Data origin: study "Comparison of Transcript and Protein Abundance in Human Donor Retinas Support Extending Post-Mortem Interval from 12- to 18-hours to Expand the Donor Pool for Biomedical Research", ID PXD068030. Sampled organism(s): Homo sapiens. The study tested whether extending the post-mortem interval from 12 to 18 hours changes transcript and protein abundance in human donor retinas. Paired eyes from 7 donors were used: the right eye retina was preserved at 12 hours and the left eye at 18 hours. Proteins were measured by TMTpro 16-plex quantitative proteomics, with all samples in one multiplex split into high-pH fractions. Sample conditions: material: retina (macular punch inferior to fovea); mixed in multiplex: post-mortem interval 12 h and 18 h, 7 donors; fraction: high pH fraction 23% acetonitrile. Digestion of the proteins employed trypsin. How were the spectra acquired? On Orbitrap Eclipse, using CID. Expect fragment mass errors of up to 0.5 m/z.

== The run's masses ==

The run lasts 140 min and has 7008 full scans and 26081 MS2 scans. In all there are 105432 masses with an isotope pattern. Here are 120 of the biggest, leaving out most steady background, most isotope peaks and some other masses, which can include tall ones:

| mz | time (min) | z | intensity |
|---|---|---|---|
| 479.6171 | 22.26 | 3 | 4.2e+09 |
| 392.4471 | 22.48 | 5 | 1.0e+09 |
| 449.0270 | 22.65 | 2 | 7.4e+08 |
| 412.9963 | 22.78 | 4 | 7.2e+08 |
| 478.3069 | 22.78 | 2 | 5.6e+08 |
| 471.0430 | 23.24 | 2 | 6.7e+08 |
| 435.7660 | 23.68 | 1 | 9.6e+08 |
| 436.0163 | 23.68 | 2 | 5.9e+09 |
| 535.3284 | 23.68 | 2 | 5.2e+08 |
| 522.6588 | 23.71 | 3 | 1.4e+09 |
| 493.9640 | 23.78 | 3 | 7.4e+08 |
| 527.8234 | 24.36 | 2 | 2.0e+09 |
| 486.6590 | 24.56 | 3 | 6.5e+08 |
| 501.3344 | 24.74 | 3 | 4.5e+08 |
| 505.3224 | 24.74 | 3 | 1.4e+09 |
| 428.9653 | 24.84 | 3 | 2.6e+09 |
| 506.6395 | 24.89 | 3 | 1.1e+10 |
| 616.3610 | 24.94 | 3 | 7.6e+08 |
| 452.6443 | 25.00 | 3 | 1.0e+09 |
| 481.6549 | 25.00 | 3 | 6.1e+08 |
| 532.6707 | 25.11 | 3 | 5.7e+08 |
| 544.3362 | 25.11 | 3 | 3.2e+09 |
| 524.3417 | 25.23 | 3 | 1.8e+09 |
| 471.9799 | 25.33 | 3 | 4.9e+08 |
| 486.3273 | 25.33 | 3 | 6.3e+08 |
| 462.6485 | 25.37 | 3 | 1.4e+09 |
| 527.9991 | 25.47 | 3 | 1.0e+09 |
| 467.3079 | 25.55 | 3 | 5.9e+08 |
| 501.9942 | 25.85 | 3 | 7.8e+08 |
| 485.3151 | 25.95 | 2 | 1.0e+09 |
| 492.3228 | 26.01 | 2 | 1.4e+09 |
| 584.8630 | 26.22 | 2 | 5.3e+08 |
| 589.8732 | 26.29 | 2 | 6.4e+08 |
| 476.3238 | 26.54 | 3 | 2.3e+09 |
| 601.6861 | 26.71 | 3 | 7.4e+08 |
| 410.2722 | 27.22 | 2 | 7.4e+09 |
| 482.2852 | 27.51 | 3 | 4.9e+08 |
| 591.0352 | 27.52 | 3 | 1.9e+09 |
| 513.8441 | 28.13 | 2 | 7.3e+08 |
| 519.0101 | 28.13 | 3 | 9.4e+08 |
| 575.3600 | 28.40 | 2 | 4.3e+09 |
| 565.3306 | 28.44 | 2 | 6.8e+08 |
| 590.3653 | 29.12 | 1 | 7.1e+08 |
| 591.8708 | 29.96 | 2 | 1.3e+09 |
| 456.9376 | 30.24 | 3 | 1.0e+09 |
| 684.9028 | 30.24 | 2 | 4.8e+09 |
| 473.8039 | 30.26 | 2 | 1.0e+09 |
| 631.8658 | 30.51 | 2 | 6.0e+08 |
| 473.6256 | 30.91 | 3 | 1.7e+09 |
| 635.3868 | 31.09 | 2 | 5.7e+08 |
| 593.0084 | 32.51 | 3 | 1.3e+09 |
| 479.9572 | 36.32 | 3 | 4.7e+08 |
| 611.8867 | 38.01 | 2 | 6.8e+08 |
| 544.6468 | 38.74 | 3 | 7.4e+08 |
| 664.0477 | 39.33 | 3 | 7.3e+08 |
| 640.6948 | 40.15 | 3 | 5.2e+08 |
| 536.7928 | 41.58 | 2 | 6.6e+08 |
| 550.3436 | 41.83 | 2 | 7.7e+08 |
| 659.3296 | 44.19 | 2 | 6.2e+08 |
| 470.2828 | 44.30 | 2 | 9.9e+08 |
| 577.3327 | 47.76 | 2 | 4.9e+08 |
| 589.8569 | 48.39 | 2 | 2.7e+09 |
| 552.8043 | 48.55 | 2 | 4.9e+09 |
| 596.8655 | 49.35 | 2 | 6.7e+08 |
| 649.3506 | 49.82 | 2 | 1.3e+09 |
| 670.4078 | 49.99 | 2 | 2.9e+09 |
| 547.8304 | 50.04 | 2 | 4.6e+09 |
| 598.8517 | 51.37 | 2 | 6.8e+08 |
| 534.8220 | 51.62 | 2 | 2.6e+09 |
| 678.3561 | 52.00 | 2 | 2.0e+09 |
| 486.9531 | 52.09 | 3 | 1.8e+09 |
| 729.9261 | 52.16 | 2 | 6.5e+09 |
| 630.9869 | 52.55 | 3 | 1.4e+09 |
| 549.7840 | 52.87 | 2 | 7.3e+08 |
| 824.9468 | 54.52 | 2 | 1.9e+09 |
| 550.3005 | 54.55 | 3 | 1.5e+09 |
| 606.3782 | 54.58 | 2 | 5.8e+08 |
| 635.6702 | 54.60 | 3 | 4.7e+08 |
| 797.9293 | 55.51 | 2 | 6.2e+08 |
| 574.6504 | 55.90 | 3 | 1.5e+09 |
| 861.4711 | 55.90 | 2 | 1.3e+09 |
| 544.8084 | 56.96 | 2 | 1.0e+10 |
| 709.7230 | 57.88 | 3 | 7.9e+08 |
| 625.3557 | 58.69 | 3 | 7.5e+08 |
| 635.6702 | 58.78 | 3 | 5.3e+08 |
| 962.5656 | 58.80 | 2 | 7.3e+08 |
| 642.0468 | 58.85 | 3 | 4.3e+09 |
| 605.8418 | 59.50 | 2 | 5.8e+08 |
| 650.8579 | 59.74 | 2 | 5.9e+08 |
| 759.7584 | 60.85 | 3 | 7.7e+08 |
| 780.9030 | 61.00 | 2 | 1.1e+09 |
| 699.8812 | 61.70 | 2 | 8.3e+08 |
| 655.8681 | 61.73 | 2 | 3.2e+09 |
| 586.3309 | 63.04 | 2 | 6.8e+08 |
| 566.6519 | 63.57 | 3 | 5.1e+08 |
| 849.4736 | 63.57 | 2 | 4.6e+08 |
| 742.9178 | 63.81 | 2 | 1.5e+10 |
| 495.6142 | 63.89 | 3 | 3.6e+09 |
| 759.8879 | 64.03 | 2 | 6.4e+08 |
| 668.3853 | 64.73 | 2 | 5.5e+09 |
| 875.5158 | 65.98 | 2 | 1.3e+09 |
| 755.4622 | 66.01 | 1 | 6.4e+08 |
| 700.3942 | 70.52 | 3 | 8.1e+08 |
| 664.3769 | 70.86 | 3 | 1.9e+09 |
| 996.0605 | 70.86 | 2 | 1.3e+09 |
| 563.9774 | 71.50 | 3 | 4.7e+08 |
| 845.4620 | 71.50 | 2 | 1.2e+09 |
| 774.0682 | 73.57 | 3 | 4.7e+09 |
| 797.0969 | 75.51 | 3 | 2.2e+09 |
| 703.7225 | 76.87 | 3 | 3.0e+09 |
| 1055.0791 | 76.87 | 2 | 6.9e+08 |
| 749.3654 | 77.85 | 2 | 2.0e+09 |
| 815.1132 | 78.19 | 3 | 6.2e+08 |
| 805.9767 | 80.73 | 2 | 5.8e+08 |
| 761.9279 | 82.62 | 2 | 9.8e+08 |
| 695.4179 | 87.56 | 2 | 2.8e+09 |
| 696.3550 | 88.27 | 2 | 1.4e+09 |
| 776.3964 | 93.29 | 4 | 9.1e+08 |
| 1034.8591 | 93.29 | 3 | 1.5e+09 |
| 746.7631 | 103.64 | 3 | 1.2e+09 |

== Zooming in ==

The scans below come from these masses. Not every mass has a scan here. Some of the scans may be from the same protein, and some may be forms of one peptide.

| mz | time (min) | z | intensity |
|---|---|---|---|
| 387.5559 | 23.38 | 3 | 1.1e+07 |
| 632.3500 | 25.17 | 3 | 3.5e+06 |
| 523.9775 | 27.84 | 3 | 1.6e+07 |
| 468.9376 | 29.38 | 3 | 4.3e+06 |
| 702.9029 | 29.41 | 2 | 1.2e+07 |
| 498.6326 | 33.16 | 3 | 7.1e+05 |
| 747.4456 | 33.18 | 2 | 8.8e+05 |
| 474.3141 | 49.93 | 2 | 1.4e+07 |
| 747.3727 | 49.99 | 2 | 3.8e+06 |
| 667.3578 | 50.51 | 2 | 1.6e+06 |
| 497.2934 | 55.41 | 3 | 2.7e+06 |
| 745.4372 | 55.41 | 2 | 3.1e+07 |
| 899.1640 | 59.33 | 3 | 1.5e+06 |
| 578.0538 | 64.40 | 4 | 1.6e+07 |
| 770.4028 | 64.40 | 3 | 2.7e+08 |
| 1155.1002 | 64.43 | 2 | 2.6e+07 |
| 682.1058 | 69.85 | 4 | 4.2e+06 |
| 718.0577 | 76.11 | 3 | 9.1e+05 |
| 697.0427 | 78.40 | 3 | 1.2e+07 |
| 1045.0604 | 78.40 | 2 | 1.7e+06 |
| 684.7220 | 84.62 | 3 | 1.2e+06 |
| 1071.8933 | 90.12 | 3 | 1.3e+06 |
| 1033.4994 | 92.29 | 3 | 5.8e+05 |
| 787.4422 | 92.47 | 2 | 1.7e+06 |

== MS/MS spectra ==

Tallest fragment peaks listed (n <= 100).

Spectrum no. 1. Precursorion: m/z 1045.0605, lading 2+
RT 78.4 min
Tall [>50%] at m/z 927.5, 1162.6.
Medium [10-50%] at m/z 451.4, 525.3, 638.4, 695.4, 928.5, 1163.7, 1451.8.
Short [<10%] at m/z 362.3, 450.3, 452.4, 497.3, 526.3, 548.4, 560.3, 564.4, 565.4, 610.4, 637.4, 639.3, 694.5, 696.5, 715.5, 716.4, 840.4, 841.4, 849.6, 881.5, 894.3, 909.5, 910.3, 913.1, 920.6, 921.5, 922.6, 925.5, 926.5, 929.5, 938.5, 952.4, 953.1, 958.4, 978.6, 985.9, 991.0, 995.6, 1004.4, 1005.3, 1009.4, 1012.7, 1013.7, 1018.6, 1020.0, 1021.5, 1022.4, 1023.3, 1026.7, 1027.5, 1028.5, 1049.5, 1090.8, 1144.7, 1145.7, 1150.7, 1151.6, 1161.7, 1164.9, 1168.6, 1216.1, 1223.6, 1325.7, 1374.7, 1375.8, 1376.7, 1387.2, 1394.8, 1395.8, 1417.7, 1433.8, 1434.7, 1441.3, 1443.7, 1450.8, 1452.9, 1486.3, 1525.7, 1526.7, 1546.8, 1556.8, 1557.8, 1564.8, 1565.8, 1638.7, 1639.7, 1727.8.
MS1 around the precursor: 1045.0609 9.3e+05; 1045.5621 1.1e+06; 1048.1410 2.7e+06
Annotated peaks:
* 451.4 = y(1)
* 564.4 = y(2)
* 715.5 = y(3)
* 927.5 = y(5)
* 1168.6 = y(7)
* 1394.8 = y(9)
* 1451.8 = y(10)
* 1564.8 = y(11)
* 525.3 = b(2)
* 638.4 = b(3)
* 695.4 = b(4)
* 921.5 = b(6)
* 1162.6 = b(8)
* 1374.7 = b(10)
* 1525.7 = b(11)
* 1638.7 = b(12)
* 909.5 = y(5)-H2O
* 1150.7 = y(7)-H2O
* 1433.8 = y(10)-H2O
* 1144.7 = b(8)-H2O
* 452.4 = y(1) M+1
* 526.3 = b(2) M+1
* 565.4 = y(2) M+1
* 639.3 = b(3) M+1
* 696.5 = b(4) M+1
* 716.4 = y(3) M+1
* 910.3 = y(5)-H2O M+1
* 922.6 = b(6) M+1
* 928.5 = y(5) M+1
* 1163.7 = b(8) M+1
* 1375.8 = b(10) M+1
* 1395.8 = y(9) M+1
* 1434.7 = y(10)-H2O M+1
* 1452.9 = y(10) M+1
* 1526.7 = b(11) M+1
* 1565.8 = y(11) M+1
* 1639.7 = b(12) M+1
Possible sequences:
1. (+304.21)-GYLGPEQLPDC(+47.98)LK(+304.21) (0.90)
Source protein: Malate dehydrogenase, mitochondrial (MDH2, P40926)

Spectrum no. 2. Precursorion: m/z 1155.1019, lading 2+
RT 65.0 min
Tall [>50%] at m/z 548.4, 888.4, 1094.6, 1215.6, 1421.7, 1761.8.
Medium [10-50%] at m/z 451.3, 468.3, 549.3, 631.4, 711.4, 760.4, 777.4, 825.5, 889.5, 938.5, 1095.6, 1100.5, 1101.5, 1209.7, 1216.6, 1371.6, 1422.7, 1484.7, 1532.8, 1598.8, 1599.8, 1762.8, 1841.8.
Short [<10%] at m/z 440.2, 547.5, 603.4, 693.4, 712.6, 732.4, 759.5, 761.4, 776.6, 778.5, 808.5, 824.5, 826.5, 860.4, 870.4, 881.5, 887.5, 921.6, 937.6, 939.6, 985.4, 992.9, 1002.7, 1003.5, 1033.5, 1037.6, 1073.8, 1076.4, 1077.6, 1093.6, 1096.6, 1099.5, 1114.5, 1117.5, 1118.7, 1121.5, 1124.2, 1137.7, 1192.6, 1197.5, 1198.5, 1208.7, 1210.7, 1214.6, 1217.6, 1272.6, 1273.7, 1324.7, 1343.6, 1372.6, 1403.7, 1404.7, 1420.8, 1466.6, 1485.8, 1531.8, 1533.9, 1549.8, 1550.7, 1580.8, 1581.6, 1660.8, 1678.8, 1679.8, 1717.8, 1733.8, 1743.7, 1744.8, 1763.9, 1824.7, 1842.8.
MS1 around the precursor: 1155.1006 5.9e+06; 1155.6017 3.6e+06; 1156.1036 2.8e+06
Annotated peaks:
* 451.3 = y(1)
* 548.4 = y(2)
* 711.4 = y(3)
* 825.5 = y(4)
* 938.5 = y(5)
* 1037.6 = y(6)
* 1094.6 = y(7)
* 1209.7 = y(8)
* 1324.7 = y(9)
* 1421.7 = y(10)
* 1549.8 = y(11)
* 1678.8 = y(12)
* 468.3 = b(1)
* 631.4 = b(2)
* 760.4 = b(3)
* 888.4 = b(4)
* 985.4 = b(5)
* 1100.5 = b(6)
* 1215.6 = b(7)
* 1272.6 = b(8)
* 1371.6 = b(9)
* 1484.7 = b(10)
* 1598.8 = b(11)
* 1761.8 = b(12)
* 693.4 = y(3)-H2O
* 808.5 = y(4)-NH3
* 1077.6 = y(7)-NH3
* 1192.6 = y(8)-NH3
* 1403.7 = y(10)-H2O
* 1404.7 = y(10)-NH3
* 1531.8 = y(11)-H2O
* 1532.8 = y(11)-NH3
* 1660.8 = y(12)-H2O
* 870.4 = b(4)-H2O
* 1197.5 = b(7)-H2O
* 1580.8 = b(11)-H2O
* 1581.6 = b(11)-NH3
* 1743.7 = b(12)-H2O
* 440.2 = a(1)
* 603.4 = a(2)
* 732.4 = a(3)
* 860.4 = a(4)
* 1343.6 = a(9)
* 1733.8 = a(12)
* 1841.8 = y(13) or b(13)-NH3
* 549.3 = y(2) M+1
* 712.6 = y(3) M+1
* 761.4 = b(3) M+1
* 826.5 = y(4) M+1
* 889.5 = b(4) M+1
* 939.6 = y(5) M+1
* 1095.6 = y(7) M+1
* 1101.5 = b(6) M+1
* 1210.7 = y(8) M+1
* 1216.6 = b(7) M+1
* 1273.7 = b(8) M+1
* 1372.6 = b(9) M+1
* 1422.7 = y(10) M+1
* 1485.8 = b(10) M+1
* 1533.9 = y(11)-NH3 M+1
* 1550.7 = y(11) M+1
* 1599.8 = b(11) M+1
* 1679.8 = y(12) M+1
* 1762.8 = b(12) M+1
Possible sequences:
1. (+304.21)-YYEQPDN(+0.98)GVLNYPK(+304.21) (0.99)
Source protein: Sodium/potassium-transporting ATPase subunit beta-2 (ATP1B2, P14415)

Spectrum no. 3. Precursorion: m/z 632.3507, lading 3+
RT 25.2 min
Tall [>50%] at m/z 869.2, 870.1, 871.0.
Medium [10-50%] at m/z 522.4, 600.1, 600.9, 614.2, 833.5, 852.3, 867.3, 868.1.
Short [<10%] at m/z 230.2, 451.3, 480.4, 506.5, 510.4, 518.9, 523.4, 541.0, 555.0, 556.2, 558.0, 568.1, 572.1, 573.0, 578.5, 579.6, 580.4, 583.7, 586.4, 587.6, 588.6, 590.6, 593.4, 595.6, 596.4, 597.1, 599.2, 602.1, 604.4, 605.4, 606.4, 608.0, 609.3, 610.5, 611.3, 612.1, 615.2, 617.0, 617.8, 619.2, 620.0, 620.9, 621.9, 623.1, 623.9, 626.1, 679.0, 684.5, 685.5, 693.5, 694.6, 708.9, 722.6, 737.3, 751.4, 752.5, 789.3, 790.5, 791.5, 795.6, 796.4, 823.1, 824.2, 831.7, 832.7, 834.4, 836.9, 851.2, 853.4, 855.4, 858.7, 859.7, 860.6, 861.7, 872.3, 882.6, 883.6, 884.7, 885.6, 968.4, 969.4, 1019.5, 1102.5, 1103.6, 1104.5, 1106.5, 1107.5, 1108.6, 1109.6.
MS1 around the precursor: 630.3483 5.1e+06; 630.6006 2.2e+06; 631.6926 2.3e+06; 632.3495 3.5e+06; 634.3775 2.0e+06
Annotated peaks:
* 883.6 = y(2)
* 522.4 = y(3)++
* 708.9 = y(6)++
* 737.3 = b(4)
* 852.3 = b(5)
* 853.4 = b(5) M+1
* 884.7 = y(2) M+1
Possible sequences:
1. (+304.21)-SSEEDC(+57.02)K(+304.21)K(+304.21) (0.90)
Source protein: Membrane protein MLC1 (MLC1, Q15049)

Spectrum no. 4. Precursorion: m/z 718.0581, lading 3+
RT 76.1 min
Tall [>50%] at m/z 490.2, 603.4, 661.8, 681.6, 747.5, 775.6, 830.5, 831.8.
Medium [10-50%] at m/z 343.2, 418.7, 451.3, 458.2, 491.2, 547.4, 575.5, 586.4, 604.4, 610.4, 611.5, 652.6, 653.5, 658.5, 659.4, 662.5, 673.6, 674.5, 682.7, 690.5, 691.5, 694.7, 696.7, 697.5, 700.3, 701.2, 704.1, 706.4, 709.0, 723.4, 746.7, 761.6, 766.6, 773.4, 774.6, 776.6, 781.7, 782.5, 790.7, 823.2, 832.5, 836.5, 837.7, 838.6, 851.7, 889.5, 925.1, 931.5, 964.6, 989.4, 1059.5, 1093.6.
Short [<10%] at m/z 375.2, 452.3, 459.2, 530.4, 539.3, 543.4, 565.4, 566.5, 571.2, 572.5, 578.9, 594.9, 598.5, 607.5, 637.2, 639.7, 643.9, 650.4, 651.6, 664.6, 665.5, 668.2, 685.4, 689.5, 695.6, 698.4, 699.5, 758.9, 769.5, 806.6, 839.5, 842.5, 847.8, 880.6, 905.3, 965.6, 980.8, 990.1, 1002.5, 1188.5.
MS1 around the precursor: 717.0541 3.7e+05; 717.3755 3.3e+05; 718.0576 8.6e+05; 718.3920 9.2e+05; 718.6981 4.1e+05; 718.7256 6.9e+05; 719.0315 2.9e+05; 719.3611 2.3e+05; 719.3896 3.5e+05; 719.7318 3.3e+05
Annotated peaks:
* 375.2 = y(3)
* 490.2 = y(4)
* 603.4 = y(5)
* 773.4 = y(7)
* 830.5 = y(8)
* 931.5 = y(9)
* 1059.5 = y(10)
* 530.4 = y(10)++
* 1188.5 = y(11)
* 594.9 = y(11)++
* 539.3 = b(2)
* 610.4 = b(3)
* 723.4 = b(4)
* 836.5 = b(5)
* 964.6 = b(6)
* 1093.6 = b(7)
* 661.8 = b(9)++
* 690.5 = b(10)++
* 775.6 = b(12)++
* 831.8 = b(13)++
* 925.1 = b(15)++
* 681.6 = b(10)-H2O++
* 491.2 = y(4) M+1
* 604.4 = y(5) M+1
* 774.6 = y(7) M+1
* 837.7 = b(5) M+1
* 965.6 = b(6) M+1
Possible sequences:
1. (+304.21)-AYALLQEQTGGIIDAER (0.99)
Source protein: Janus kinase and microtubule-interacting protein 2 (JAKMIP2, Q96AA8)

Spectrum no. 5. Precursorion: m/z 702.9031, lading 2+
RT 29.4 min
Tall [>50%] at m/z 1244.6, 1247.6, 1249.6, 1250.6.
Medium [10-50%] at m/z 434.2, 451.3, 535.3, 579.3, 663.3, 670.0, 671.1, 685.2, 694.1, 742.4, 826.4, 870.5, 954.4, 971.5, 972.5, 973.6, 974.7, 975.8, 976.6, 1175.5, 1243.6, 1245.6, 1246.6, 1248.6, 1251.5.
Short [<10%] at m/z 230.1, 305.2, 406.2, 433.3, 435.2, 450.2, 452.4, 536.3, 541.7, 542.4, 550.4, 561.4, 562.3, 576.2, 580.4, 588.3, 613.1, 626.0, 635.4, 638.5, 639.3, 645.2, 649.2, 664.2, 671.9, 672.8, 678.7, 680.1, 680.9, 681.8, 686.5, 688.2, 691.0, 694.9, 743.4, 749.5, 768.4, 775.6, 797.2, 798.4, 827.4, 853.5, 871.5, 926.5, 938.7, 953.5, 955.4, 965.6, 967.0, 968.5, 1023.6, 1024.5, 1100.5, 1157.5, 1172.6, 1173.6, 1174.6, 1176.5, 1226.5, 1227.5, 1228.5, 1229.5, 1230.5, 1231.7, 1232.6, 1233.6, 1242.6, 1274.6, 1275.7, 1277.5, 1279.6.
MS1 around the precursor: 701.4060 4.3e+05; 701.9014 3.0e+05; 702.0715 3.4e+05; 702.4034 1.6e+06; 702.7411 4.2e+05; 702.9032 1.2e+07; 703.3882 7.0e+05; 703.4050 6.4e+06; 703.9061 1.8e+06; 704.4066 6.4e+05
Annotated peaks:
* 451.3 = y(1)
* 579.3 = y(2)
* 742.4 = y(3)
* 971.5 = y(6)
* 434.2 = b(1)
* 663.3 = b(4)
* 826.4 = b(5)
* 954.4 = b(6)
* 433.3 = y(1)-H2O
* 561.4 = y(2)-H2O
* 953.5 = y(6)-H2O
* 406.2 = a(1)
* 635.4 = a(4)
* 798.4 = a(5)
* 926.5 = a(6)
* 694.1 = precursor-H2O++
* 435.2 = b(1) M+1
* 452.4 = y(1) M+1
* 580.4 = y(2) M+1
* 664.2 = b(4) M+1
* 743.4 = y(3) M+1
* 827.4 = b(5) M+1
* 955.4 = b(6) M+1
* 972.5 = y(6) M+1
Possible sequences:
1. (+304.21)-EGATYQK(+304.21) (0.90)
Source protein: VPS10 domain-containing receptor SorCS1 (SORCS1, Q8WY21) (or a close relative)

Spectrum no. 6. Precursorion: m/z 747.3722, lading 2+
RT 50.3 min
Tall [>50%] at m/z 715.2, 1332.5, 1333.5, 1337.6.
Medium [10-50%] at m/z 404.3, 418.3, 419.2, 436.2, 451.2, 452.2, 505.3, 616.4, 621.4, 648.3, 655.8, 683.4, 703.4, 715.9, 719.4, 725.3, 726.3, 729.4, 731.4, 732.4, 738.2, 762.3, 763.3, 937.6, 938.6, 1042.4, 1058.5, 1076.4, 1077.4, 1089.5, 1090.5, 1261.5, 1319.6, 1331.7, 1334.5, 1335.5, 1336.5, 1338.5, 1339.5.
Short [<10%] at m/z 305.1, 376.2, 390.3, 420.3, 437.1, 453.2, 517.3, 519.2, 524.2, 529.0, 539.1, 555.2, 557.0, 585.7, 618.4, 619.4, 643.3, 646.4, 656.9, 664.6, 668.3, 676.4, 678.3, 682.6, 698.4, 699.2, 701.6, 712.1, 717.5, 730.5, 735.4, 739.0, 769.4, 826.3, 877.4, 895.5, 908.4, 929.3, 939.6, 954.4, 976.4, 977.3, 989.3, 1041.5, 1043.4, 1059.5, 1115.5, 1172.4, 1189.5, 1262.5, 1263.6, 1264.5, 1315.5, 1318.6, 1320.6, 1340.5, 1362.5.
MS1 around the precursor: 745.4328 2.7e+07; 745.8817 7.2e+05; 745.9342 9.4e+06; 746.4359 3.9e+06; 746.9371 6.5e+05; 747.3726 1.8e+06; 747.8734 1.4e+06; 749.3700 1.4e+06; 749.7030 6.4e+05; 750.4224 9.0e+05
Annotated peaks:
* 436.2 = y(4)
* 725.3 = y(6)
* 826.3 = y(7)
* 1076.4 = y(9)
* 418.3 = b(1)
* 505.3 = b(2)
* 668.3 = b(3)
* 769.4 = b(4)
* 929.3 = b(5)
* 1058.5 = b(6)
* 1115.5 = b(7)
* 1172.4 = b(8)
* 1319.6 = b(9)
* 305.1 = y(2)-NH3
* 390.3 = a(1)
* 738.2 = precursor-H2O++
* 437.1 = y(4) M+1
* 726.3 = y(6) M+1
* 1059.5 = b(6) M+1
* 1077.4 = y(9) M+1
* 1320.6 = b(9) M+1
Possible sequences:
1. (+304.21)-LSYTC(+57.02)EGGFR (0.90)
Source protein: Complement factor H (CFH, P08603)

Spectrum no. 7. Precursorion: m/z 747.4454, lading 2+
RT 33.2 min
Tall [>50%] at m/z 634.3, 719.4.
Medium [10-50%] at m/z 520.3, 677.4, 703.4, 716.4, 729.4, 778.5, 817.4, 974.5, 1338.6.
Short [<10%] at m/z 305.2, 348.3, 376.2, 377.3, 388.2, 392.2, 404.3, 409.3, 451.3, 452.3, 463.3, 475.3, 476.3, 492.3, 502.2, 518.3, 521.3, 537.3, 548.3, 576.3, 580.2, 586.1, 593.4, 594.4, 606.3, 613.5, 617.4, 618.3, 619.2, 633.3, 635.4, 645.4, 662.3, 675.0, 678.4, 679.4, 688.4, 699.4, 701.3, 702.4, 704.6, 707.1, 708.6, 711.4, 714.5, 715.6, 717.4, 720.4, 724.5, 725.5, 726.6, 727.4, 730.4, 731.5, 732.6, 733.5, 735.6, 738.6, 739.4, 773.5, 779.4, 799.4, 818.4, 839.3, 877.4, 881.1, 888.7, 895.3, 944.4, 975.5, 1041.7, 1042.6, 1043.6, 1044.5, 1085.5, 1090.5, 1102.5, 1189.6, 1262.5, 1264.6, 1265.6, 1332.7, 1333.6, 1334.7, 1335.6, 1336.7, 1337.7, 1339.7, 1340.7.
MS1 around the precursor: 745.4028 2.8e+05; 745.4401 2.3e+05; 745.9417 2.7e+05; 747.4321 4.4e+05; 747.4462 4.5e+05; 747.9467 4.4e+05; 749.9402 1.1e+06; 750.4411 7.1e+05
Annotated peaks:
* 451.3 = y(1)
* 677.4 = y(3)
* 778.5 = y(4)
* 974.5 = y(6)
* 392.2 = b(1)
* 520.3 = b(2)
* 716.4 = b(4)
* 817.4 = b(5)
* 1043.6 = b(7)
* 502.2 = b(2)-H2O
* 492.3 = a(2)
* 738.6 = precursor-H2O++
* 452.3 = y(1) M+1
* 521.3 = b(2) M+1
* 678.4 = y(3) M+1
* 717.4 = b(4) M+1
* 779.4 = y(4) M+1
* 818.4 = b(5) M+1
* 975.5 = y(6) M+1
* 1044.5 = b(7) M+1
Possible sequences:
1. (+304.21)-SQPVTPEK(+304.21) (0.99)
Source protein: Telomeric repeat-binding factor 1 (TERF1, P54274)

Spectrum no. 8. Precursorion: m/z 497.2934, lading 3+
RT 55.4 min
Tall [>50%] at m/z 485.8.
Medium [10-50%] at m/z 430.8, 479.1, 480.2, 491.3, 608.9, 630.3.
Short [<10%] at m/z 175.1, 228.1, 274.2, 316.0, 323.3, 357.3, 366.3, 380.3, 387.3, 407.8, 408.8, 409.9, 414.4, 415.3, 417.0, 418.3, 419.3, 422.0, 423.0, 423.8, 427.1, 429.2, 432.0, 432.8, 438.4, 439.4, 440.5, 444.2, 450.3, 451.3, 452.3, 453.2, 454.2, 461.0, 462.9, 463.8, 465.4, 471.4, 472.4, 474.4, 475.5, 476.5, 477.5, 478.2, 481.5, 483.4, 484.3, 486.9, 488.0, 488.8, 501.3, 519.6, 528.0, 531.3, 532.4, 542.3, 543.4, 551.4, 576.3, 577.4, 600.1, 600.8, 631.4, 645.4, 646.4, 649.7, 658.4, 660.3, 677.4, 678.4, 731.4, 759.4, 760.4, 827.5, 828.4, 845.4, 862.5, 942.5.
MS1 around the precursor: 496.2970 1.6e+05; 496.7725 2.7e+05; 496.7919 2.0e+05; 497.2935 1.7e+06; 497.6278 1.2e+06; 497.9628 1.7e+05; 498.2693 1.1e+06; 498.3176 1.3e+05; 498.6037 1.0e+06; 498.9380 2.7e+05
Annotated peaks:
* 175.1 = y(1)
* 274.2 = y(2)
* 387.3 = y(3)
* 501.3 = y(4)
* 630.3 = y(5)
* 731.4 = y(6)
* 366.3 = y(6)++
* 418.3 = b(1)
* 531.3 = b(2)
* 645.4 = b(3)
* 759.4 = b(4)
* 430.8 = b(5)++
* 608.9 = b(8)++
* 658.4 = b(9)++
* 471.4 = y(8)-H2O++
* 491.3 = precursor-H2O+++
* 419.3 = b(1) M+1
* 532.4 = b(2) M+1
* 631.4 = y(5) M+1
* 646.4 = b(3) M+1
* 760.4 = b(4) M+1
Possible sequences:
1. (+304.21)-IINNTENLVR (0.99)
Source protein: Phosphoserine aminotransferase (PSAT1, Q9Y617)

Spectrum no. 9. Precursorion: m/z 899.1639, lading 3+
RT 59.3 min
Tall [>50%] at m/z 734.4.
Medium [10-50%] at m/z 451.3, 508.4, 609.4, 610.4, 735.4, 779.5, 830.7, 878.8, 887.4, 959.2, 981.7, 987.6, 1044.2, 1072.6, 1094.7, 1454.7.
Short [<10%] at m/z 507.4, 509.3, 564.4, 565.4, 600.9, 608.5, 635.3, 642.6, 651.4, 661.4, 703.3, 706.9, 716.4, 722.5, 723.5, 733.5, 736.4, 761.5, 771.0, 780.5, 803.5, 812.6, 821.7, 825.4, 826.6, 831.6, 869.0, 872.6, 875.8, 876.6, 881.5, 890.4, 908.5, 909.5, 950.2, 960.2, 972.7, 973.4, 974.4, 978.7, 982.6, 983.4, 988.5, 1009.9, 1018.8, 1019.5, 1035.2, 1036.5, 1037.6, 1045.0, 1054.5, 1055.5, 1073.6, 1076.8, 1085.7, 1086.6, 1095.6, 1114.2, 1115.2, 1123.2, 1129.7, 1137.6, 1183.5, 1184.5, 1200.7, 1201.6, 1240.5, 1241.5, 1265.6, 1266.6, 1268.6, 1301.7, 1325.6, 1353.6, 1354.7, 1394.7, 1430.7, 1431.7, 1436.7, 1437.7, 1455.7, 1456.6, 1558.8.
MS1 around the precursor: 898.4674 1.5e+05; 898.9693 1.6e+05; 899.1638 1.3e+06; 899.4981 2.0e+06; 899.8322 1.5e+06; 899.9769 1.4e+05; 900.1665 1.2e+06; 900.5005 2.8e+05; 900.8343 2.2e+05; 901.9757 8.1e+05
Annotated peaks:
* 451.3 = y(1)
* 508.4 = y(2)
* 609.4 = y(3)
* 722.5 = y(4)
* 779.5 = y(5)
* 908.5 = y(6)
* 1036.5 = y(7)
* 1137.6 = y(8)
* 1265.6 = y(9)
* 1394.7 = y(10)
* 812.6 = y(13)++
* 869.0 = y(14)++
* 981.7 = y(17)++
* 564.4 = b(3)
* 635.3 = b(4)
* 734.4 = b(5)
* 1072.6 = b(9)
* 1129.7 = b(10)
* 1200.7 = b(11)
* 600.9 = b(11)++
* 1301.7 = b(12)
* 1430.7 = b(13)
* 1558.8 = b(14)
* 830.7 = b(15)++
* 959.2 = b(17)++
* 987.6 = b(18)++
* 1044.2 = b(19)++
* 1094.7 = b(20)++
* 761.5 = y(5)-H2O
* 1019.5 = y(7)-NH3
* 706.9 = b(13)-H2O++
* 1085.7 = b(20)-H2O++
* 1114.2 = b(21)-H2O++
* 509.3 = y(2) M+1
* 610.4 = y(3) M+1
* 723.5 = y(4) M+1
* 735.4 = b(5) M+1
* 780.5 = y(5) M+1
* 909.5 = y(6) M+1
* 1037.6 = y(7) M+1
* 1073.6 = b(9) M+1
* 1201.6 = b(11) M+1
* 1266.6 = y(9) M+1
* 1431.7 = b(13) M+1
Possible sequences:
1. (+304.21)-SATAVPAGLGATEQTQEGLTGK(+304.21) (0.99)
Source protein: Protein bassoon (BSN, Q9UPA5)

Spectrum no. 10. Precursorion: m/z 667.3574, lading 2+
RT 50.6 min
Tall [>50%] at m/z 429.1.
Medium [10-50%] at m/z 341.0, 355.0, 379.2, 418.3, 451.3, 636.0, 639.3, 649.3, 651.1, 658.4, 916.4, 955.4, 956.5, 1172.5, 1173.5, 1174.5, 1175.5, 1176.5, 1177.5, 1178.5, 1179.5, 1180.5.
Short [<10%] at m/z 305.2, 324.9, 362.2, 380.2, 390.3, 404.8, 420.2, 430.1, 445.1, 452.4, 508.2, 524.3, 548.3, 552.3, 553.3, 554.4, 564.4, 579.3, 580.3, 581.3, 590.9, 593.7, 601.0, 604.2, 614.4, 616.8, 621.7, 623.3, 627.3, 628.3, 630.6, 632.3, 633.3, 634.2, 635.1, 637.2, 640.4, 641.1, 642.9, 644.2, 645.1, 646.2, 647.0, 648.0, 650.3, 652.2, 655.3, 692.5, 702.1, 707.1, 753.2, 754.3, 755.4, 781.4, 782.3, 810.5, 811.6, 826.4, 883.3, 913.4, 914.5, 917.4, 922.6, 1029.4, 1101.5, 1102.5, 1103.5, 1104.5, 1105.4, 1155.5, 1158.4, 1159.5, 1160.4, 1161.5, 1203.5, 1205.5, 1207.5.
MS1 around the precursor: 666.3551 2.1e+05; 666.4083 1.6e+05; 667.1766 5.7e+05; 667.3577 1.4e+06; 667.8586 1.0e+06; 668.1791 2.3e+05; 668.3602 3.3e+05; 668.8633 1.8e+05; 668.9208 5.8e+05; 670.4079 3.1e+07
Annotated peaks:
* 379.2 = y(3)
* 508.2 = y(4)
* 579.3 = y(5)
* 753.2 = y(7)
* 916.4 = y(8)
* 418.3 = b(1)
* 581.3 = b(2)
* 755.4 = b(4)
* 826.4 = b(5)
* 955.4 = b(6)
* 1102.5 = b(7)
* 1159.5 = b(8)
* 362.2 = y(3)-NH3
* 390.3 = a(1)
* 658.4 = precursor-H2O++
* 380.2 = y(3) M+1
* 754.3 = y(7) M+1
* 917.4 = y(8) M+1
* 956.5 = b(6) M+1
* 1103.5 = b(7) M+1
* 1160.4 = b(8) M+1
Possible sequences:
1. (+304.21)-LYSSAEFGR (0.99)
Source protein: VPS10 domain-containing receptor SorCS1 (SORCS1, Q8WY21)

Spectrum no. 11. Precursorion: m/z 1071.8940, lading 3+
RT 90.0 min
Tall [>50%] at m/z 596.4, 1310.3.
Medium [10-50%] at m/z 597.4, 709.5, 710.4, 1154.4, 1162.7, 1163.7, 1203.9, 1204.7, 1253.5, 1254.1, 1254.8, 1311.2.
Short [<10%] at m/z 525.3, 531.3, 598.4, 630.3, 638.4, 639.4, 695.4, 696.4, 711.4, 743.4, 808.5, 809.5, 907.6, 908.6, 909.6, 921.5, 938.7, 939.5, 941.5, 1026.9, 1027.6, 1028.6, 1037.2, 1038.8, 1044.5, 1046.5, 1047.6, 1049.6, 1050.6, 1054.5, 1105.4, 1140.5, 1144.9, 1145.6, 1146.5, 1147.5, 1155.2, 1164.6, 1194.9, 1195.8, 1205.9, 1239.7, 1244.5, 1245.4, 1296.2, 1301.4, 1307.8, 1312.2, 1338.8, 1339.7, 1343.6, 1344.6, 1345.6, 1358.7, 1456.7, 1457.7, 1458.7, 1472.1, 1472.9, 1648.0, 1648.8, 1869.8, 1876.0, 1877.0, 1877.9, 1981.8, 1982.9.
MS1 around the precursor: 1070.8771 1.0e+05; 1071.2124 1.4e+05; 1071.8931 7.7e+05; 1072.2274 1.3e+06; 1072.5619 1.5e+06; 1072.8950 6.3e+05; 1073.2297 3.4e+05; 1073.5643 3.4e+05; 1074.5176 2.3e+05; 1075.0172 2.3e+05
Against scan 1, this peptide measures about 1124.55 Da heavier. Recurring here: scan 1's b(2), b(3), b(6) and b(8).
Annotated peaks:
* 596.4 = y(6)
* 709.5 = y(7)
* 808.5 = y(8)
* 907.6 = y(9)
* 1338.8 = y(13)
* 525.3 = b(2)
* 638.4 = b(3)
* 921.5 = b(6)
* 1049.6 = b(7)
* 1162.7 = b(8)
* 1876.0 = b(13)
* 938.7 = b(13)++
* 1154.4 = b(17)++
* 1203.9 = b(18)++
* 1253.5 = b(19)++
* 597.4 = y(6) M+1
* 639.4 = b(3) M+1
* 710.4 = y(7) M+1
* 809.5 = y(8) M+1
* 908.6 = y(9) M+1
* 1050.6 = b(7) M+1
* 1163.7 = b(8) M+1
* 1339.7 = y(13) M+1
Possible sequences:
1. (+304.21)-GYLGPEQLPDC(+57.02)LK(+100.02)GC(+57.02)DVVVIPAGVPR (0.85)
Source protein: Malate dehydrogenase, mitochondrial (MDH2, P40926)

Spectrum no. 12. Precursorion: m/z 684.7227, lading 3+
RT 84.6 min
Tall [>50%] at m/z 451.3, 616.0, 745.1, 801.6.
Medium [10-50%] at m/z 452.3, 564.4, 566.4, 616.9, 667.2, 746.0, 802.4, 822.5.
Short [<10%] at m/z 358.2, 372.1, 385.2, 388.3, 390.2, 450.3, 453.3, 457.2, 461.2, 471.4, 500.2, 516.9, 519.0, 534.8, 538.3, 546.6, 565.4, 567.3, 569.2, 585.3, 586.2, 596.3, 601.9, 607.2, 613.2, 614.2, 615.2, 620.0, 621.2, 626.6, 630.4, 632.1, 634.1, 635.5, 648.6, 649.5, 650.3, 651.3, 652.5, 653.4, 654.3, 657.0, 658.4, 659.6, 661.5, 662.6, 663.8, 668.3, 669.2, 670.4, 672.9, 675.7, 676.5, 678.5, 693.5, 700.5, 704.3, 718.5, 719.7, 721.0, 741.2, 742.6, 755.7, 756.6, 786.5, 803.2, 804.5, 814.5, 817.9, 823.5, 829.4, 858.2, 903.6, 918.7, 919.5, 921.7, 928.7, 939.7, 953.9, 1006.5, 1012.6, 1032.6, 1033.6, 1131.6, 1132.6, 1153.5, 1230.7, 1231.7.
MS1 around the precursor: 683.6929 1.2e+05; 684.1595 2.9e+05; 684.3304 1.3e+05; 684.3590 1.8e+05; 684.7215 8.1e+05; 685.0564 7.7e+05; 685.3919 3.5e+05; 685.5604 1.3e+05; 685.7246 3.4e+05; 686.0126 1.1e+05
Annotated peaks:
* 451.3 = y(1)
* 564.4 = y(2)
* 693.5 = y(3)
* 822.5 = y(4)
* 678.5 = b(3)
* 1032.6 = b(6)
* 516.9 = b(6)++
* 1131.6 = b(7)
* 566.4 = b(7)++
* 1230.7 = b(8)
* 616.0 = b(8)++
* 745.1 = b(10)++
* 801.6 = b(11)++
* 804.5 = y(4)-H2O
* 565.4 = y(2) M+1
* 823.5 = y(4) M+1
* 1231.7 = b(8) M+1
Possible sequences:
1. (+304.21)-FPEPQEVVEELK(+304.21) (0.99)
Source protein: Selenoprotein H (SELENOH, Q8IZQ5)

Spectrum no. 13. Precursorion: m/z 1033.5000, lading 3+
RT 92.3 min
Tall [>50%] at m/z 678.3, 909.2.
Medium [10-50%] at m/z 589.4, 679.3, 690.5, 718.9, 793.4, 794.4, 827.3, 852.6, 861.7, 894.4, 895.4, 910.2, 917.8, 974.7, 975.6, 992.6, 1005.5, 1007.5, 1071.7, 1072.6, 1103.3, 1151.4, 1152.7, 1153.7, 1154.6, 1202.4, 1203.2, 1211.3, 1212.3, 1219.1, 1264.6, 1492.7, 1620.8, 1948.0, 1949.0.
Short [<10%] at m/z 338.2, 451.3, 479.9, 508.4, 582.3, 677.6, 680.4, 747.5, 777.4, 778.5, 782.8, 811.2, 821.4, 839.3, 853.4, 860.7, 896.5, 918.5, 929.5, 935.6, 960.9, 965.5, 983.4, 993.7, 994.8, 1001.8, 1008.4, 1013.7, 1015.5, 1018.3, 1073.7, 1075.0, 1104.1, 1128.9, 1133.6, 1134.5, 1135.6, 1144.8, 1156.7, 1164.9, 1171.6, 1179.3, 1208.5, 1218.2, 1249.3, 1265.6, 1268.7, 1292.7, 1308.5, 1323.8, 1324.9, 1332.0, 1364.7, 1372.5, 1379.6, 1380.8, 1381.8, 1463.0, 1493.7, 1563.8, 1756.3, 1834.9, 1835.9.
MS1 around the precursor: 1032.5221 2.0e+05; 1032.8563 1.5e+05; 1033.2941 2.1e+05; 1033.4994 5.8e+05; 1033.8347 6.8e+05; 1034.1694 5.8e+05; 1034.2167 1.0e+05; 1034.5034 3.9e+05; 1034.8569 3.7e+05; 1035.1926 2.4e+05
Annotated peaks:
* 338.2 = y(2)
* 678.3 = y(6)
* 793.4 = y(7)
* 894.4 = y(8)
* 1151.4 = y(10)
* 1264.6 = y(11)
* 589.4 = b(3)
* 777.4 = b(5)
* 1308.5 = b(9)
* 1379.6 = b(10)
* 690.5 = b(10)++
* 1492.7 = b(11)
* 1620.8 = b(12)
* 861.7 = b(13)++
* 1834.9 = b(14)
* 917.8 = b(14)++
* 1948.0 = b(15)
* 974.7 = b(15)++
* 1103.3 = b(17)++
* 1153.7 = b(18)++
* 1211.3 = b(19)++
* 1323.8 = b(22)++
* 1133.6 = y(10)-H2O
* 1218.2 = y(21)-H2O++
* 852.6 = b(13)-H2O++
* 909.2 = b(14)-H2O++
* 965.5 = b(15)-H2O++
* 1144.8 = b(18)-H2O++
* 1202.4 = b(19)-H2O++
* 679.3 = y(6) M+1
* 794.4 = y(7) M+1
* 895.4 = y(8) M+1
* 1265.6 = y(11) M+1
* 1493.7 = b(11) M+1
* 1835.9 = b(14) M+1
* 1949.0 = b(15) M+1
Possible sequences:
1. (+304.21)-GNLGMN(+0.98)C(+57.02)QQALQTLIQETDPGADYR (0.60)
2. (+304.21)-GNLGMNC(+57.02)QQ(+0.98)ALQTLIQETDPGADYR (0.15)
3. (+304.21)-GN(+0.98)LGMNC(+57.02)QQALQTLIQETDPGADYR (0.15)
4. (+304.21)-GNLGMNC(+57.02)Q(+0.98)QALQTLIQETDPGADYR (0.05)
Source protein: Golgi apparatus protein 1 (GLG1, Q92896)

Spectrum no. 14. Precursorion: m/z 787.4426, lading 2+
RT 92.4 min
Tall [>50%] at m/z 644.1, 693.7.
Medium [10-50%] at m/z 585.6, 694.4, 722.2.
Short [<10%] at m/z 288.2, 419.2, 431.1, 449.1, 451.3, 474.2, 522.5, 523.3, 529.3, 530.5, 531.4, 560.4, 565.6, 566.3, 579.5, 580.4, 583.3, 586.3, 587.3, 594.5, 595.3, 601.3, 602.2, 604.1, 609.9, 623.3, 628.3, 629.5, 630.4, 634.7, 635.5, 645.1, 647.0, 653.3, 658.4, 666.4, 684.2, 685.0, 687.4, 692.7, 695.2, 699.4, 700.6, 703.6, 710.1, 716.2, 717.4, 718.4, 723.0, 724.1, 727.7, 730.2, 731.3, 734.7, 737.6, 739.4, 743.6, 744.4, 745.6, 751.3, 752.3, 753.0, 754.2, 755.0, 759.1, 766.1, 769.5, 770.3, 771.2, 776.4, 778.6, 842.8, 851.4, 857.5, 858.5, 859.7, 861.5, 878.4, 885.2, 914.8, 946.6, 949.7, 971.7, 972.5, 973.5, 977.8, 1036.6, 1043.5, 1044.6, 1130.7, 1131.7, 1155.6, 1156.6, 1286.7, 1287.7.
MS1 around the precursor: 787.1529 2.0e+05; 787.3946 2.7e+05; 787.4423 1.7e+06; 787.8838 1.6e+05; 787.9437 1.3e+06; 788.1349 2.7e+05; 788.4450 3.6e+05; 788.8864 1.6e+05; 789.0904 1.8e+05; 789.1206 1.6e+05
Annotated peaks:
* 288.2 = y(3)
* 717.4 = y(8)
* 419.2 = b(1)
* 629.5 = b(3)
* 744.4 = b(4)
* 857.5 = b(5)
* 972.5 = b(6)
* 1043.5 = b(7)
* 1130.7 = b(8)
* 1286.7 = b(10)
* 699.4 = y(8)-H2O
* 778.6 = precursor-H2O++
* 700.6 = y(8)-H2O M+1
* 718.4 = y(8) M+1
* 745.6 = b(4) M+1
* 1044.6 = b(7) M+1
* 1131.7 = b(8) M+1
* 1287.7 = b(10) M+1
Possible sequences:
1. (+304.21)-NPLDIDASGVVGL (0.90)
Source protein: F-box only protein 22 (FBXO22, Q8NEZ5)

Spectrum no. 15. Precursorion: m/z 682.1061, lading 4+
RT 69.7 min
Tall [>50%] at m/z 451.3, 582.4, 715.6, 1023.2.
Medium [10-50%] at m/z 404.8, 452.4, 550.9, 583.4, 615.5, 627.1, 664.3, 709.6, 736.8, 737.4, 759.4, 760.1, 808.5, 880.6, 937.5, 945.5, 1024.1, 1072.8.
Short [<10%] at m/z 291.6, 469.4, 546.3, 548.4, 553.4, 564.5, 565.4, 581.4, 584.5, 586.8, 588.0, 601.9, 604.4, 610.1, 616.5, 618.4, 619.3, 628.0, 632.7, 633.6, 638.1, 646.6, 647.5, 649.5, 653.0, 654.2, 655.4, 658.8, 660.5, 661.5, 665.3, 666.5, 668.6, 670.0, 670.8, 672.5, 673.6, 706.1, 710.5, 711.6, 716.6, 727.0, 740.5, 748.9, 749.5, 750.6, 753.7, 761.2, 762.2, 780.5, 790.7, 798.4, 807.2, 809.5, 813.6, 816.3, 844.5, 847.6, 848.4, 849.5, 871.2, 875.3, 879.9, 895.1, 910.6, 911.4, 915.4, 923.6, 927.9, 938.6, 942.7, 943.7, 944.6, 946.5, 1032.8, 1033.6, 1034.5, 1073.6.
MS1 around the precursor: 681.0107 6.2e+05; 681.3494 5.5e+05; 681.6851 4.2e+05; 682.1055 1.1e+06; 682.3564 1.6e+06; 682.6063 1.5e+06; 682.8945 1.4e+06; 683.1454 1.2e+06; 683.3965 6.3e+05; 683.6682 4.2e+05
Annotated peaks:
* 451.3 = y(1)
* 582.4 = y(2)
* 880.6 = y(5)
* 748.9 = y(11)++
* 813.6 = y(12)++
* 546.3 = b(3)
* 808.5 = b(5)
* 937.5 = b(6)
* 469.4 = b(6)++
* 550.9 = b(7)++
* 615.5 = b(8)++
* 736.8 = b(10)++
* 879.9 = b(13)++
* 1023.2 = b(16)++
* 1072.8 = b(17)++
* 452.4 = y(1) M+1
* 583.4 = y(2) M+1
* 809.5 = b(5) M+1
* 938.6 = b(6) M+1
Possible sequences:
1. (+304.21)-GLAYVEYENESQASQAVMK(+304.21) (0.99)
Source protein: Spliceosome associated factor 3, U4/U6 recycling protein (SART3, Q15020)

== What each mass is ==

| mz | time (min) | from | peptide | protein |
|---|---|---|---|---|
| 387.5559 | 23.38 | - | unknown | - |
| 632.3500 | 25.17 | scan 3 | (+304.21)-SSEEDC(+57.02)K(+304.21)K(+304.21) | MLC1 |
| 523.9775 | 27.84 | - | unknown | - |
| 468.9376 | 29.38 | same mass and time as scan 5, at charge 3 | (+304.21)-EGATYQK(+304.21) | SORCS1 (or a close relative) |
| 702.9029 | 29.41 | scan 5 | (+304.21)-EGATYQK(+304.21) | SORCS1 (or a close relative) |
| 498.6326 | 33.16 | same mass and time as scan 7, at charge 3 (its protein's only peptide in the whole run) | (+304.21)-SQPVTPEK(+304.21) | TERF1 (rests on one peptide) |
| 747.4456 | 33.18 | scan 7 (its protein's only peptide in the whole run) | (+304.21)-SQPVTPEK(+304.21) | TERF1 (rests on one peptide) |
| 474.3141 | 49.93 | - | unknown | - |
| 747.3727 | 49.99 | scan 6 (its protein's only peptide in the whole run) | (+304.21)-LSYTC(+57.02)EGGFR | CFH (rests on one peptide) |
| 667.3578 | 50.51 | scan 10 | (+304.21)-LYSSAEFGR | SORCS1 |
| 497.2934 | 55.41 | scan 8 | (+304.21)-IINNTENLVR | PSAT1 |
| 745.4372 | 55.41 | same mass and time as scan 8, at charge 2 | (+304.21)-IINNTENLVR | PSAT1 |
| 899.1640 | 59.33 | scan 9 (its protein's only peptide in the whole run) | (+304.21)-SATAVPAGLGATEQTQEGLTGK(+304.21) | BSN (rests on one peptide) |
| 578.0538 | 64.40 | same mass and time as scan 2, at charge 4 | (+304.21)-YYEQPDN(+0.98)GVLNYPK(+304.21) | ATP1B2 |
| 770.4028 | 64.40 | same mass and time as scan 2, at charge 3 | (+304.21)-YYEQPDN(+0.98)GVLNYPK(+304.21) | ATP1B2 |
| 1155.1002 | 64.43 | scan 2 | (+304.21)-YYEQPDN(+0.98)GVLNYPK(+304.21) | ATP1B2 |
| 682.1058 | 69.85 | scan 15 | (+304.21)-GLAYVEYENESQASQAVMK(+304.21) | SART3 |
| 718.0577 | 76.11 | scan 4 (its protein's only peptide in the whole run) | (+304.21)-AYALLQEQTGGIIDAER | JAKMIP2 (rests on one peptide) |
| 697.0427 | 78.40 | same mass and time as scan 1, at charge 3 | (+304.21)-GYLGPEQLPDC(+47.98)LK(+304.21) | MDH2 |
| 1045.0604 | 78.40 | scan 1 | (+304.21)-GYLGPEQLPDC(+47.98)LK(+304.21) | MDH2 |
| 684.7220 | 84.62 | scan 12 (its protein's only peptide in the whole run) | (+304.21)-FPEPQEVVEELK(+304.21) | SELENOH (rests on one peptide) |
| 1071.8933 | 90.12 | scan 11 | (+304.21)-GYLGPEQLPDC(+57.02)LK(+100.02)GC(+57.02)DVVVIPAGVPR | MDH2 |
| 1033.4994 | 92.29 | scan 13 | (+304.21)-GNLGMN(+0.98)C(+57.02)QQALQTLIQETDPGADYR (site uncertain) | GLG1 |
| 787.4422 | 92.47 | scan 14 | (+304.21)-NPLDIDASGVVGL | FBXO22 |

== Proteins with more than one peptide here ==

- Scans 1 and 11: 2 peptides of Malate dehydrogenase, mitochondrial (MDH2, P40926). These scans cover residues 79-104 of its 338 residues.
- Scans 5 and 10: 2 peptides of VPS10 domain-containing receptor SorCS1 (SORCS1, Q8WY21). These scans cover residues 261-267 and 296-304 of its 1168 residues. 1 of the peptides could also come from a close relative.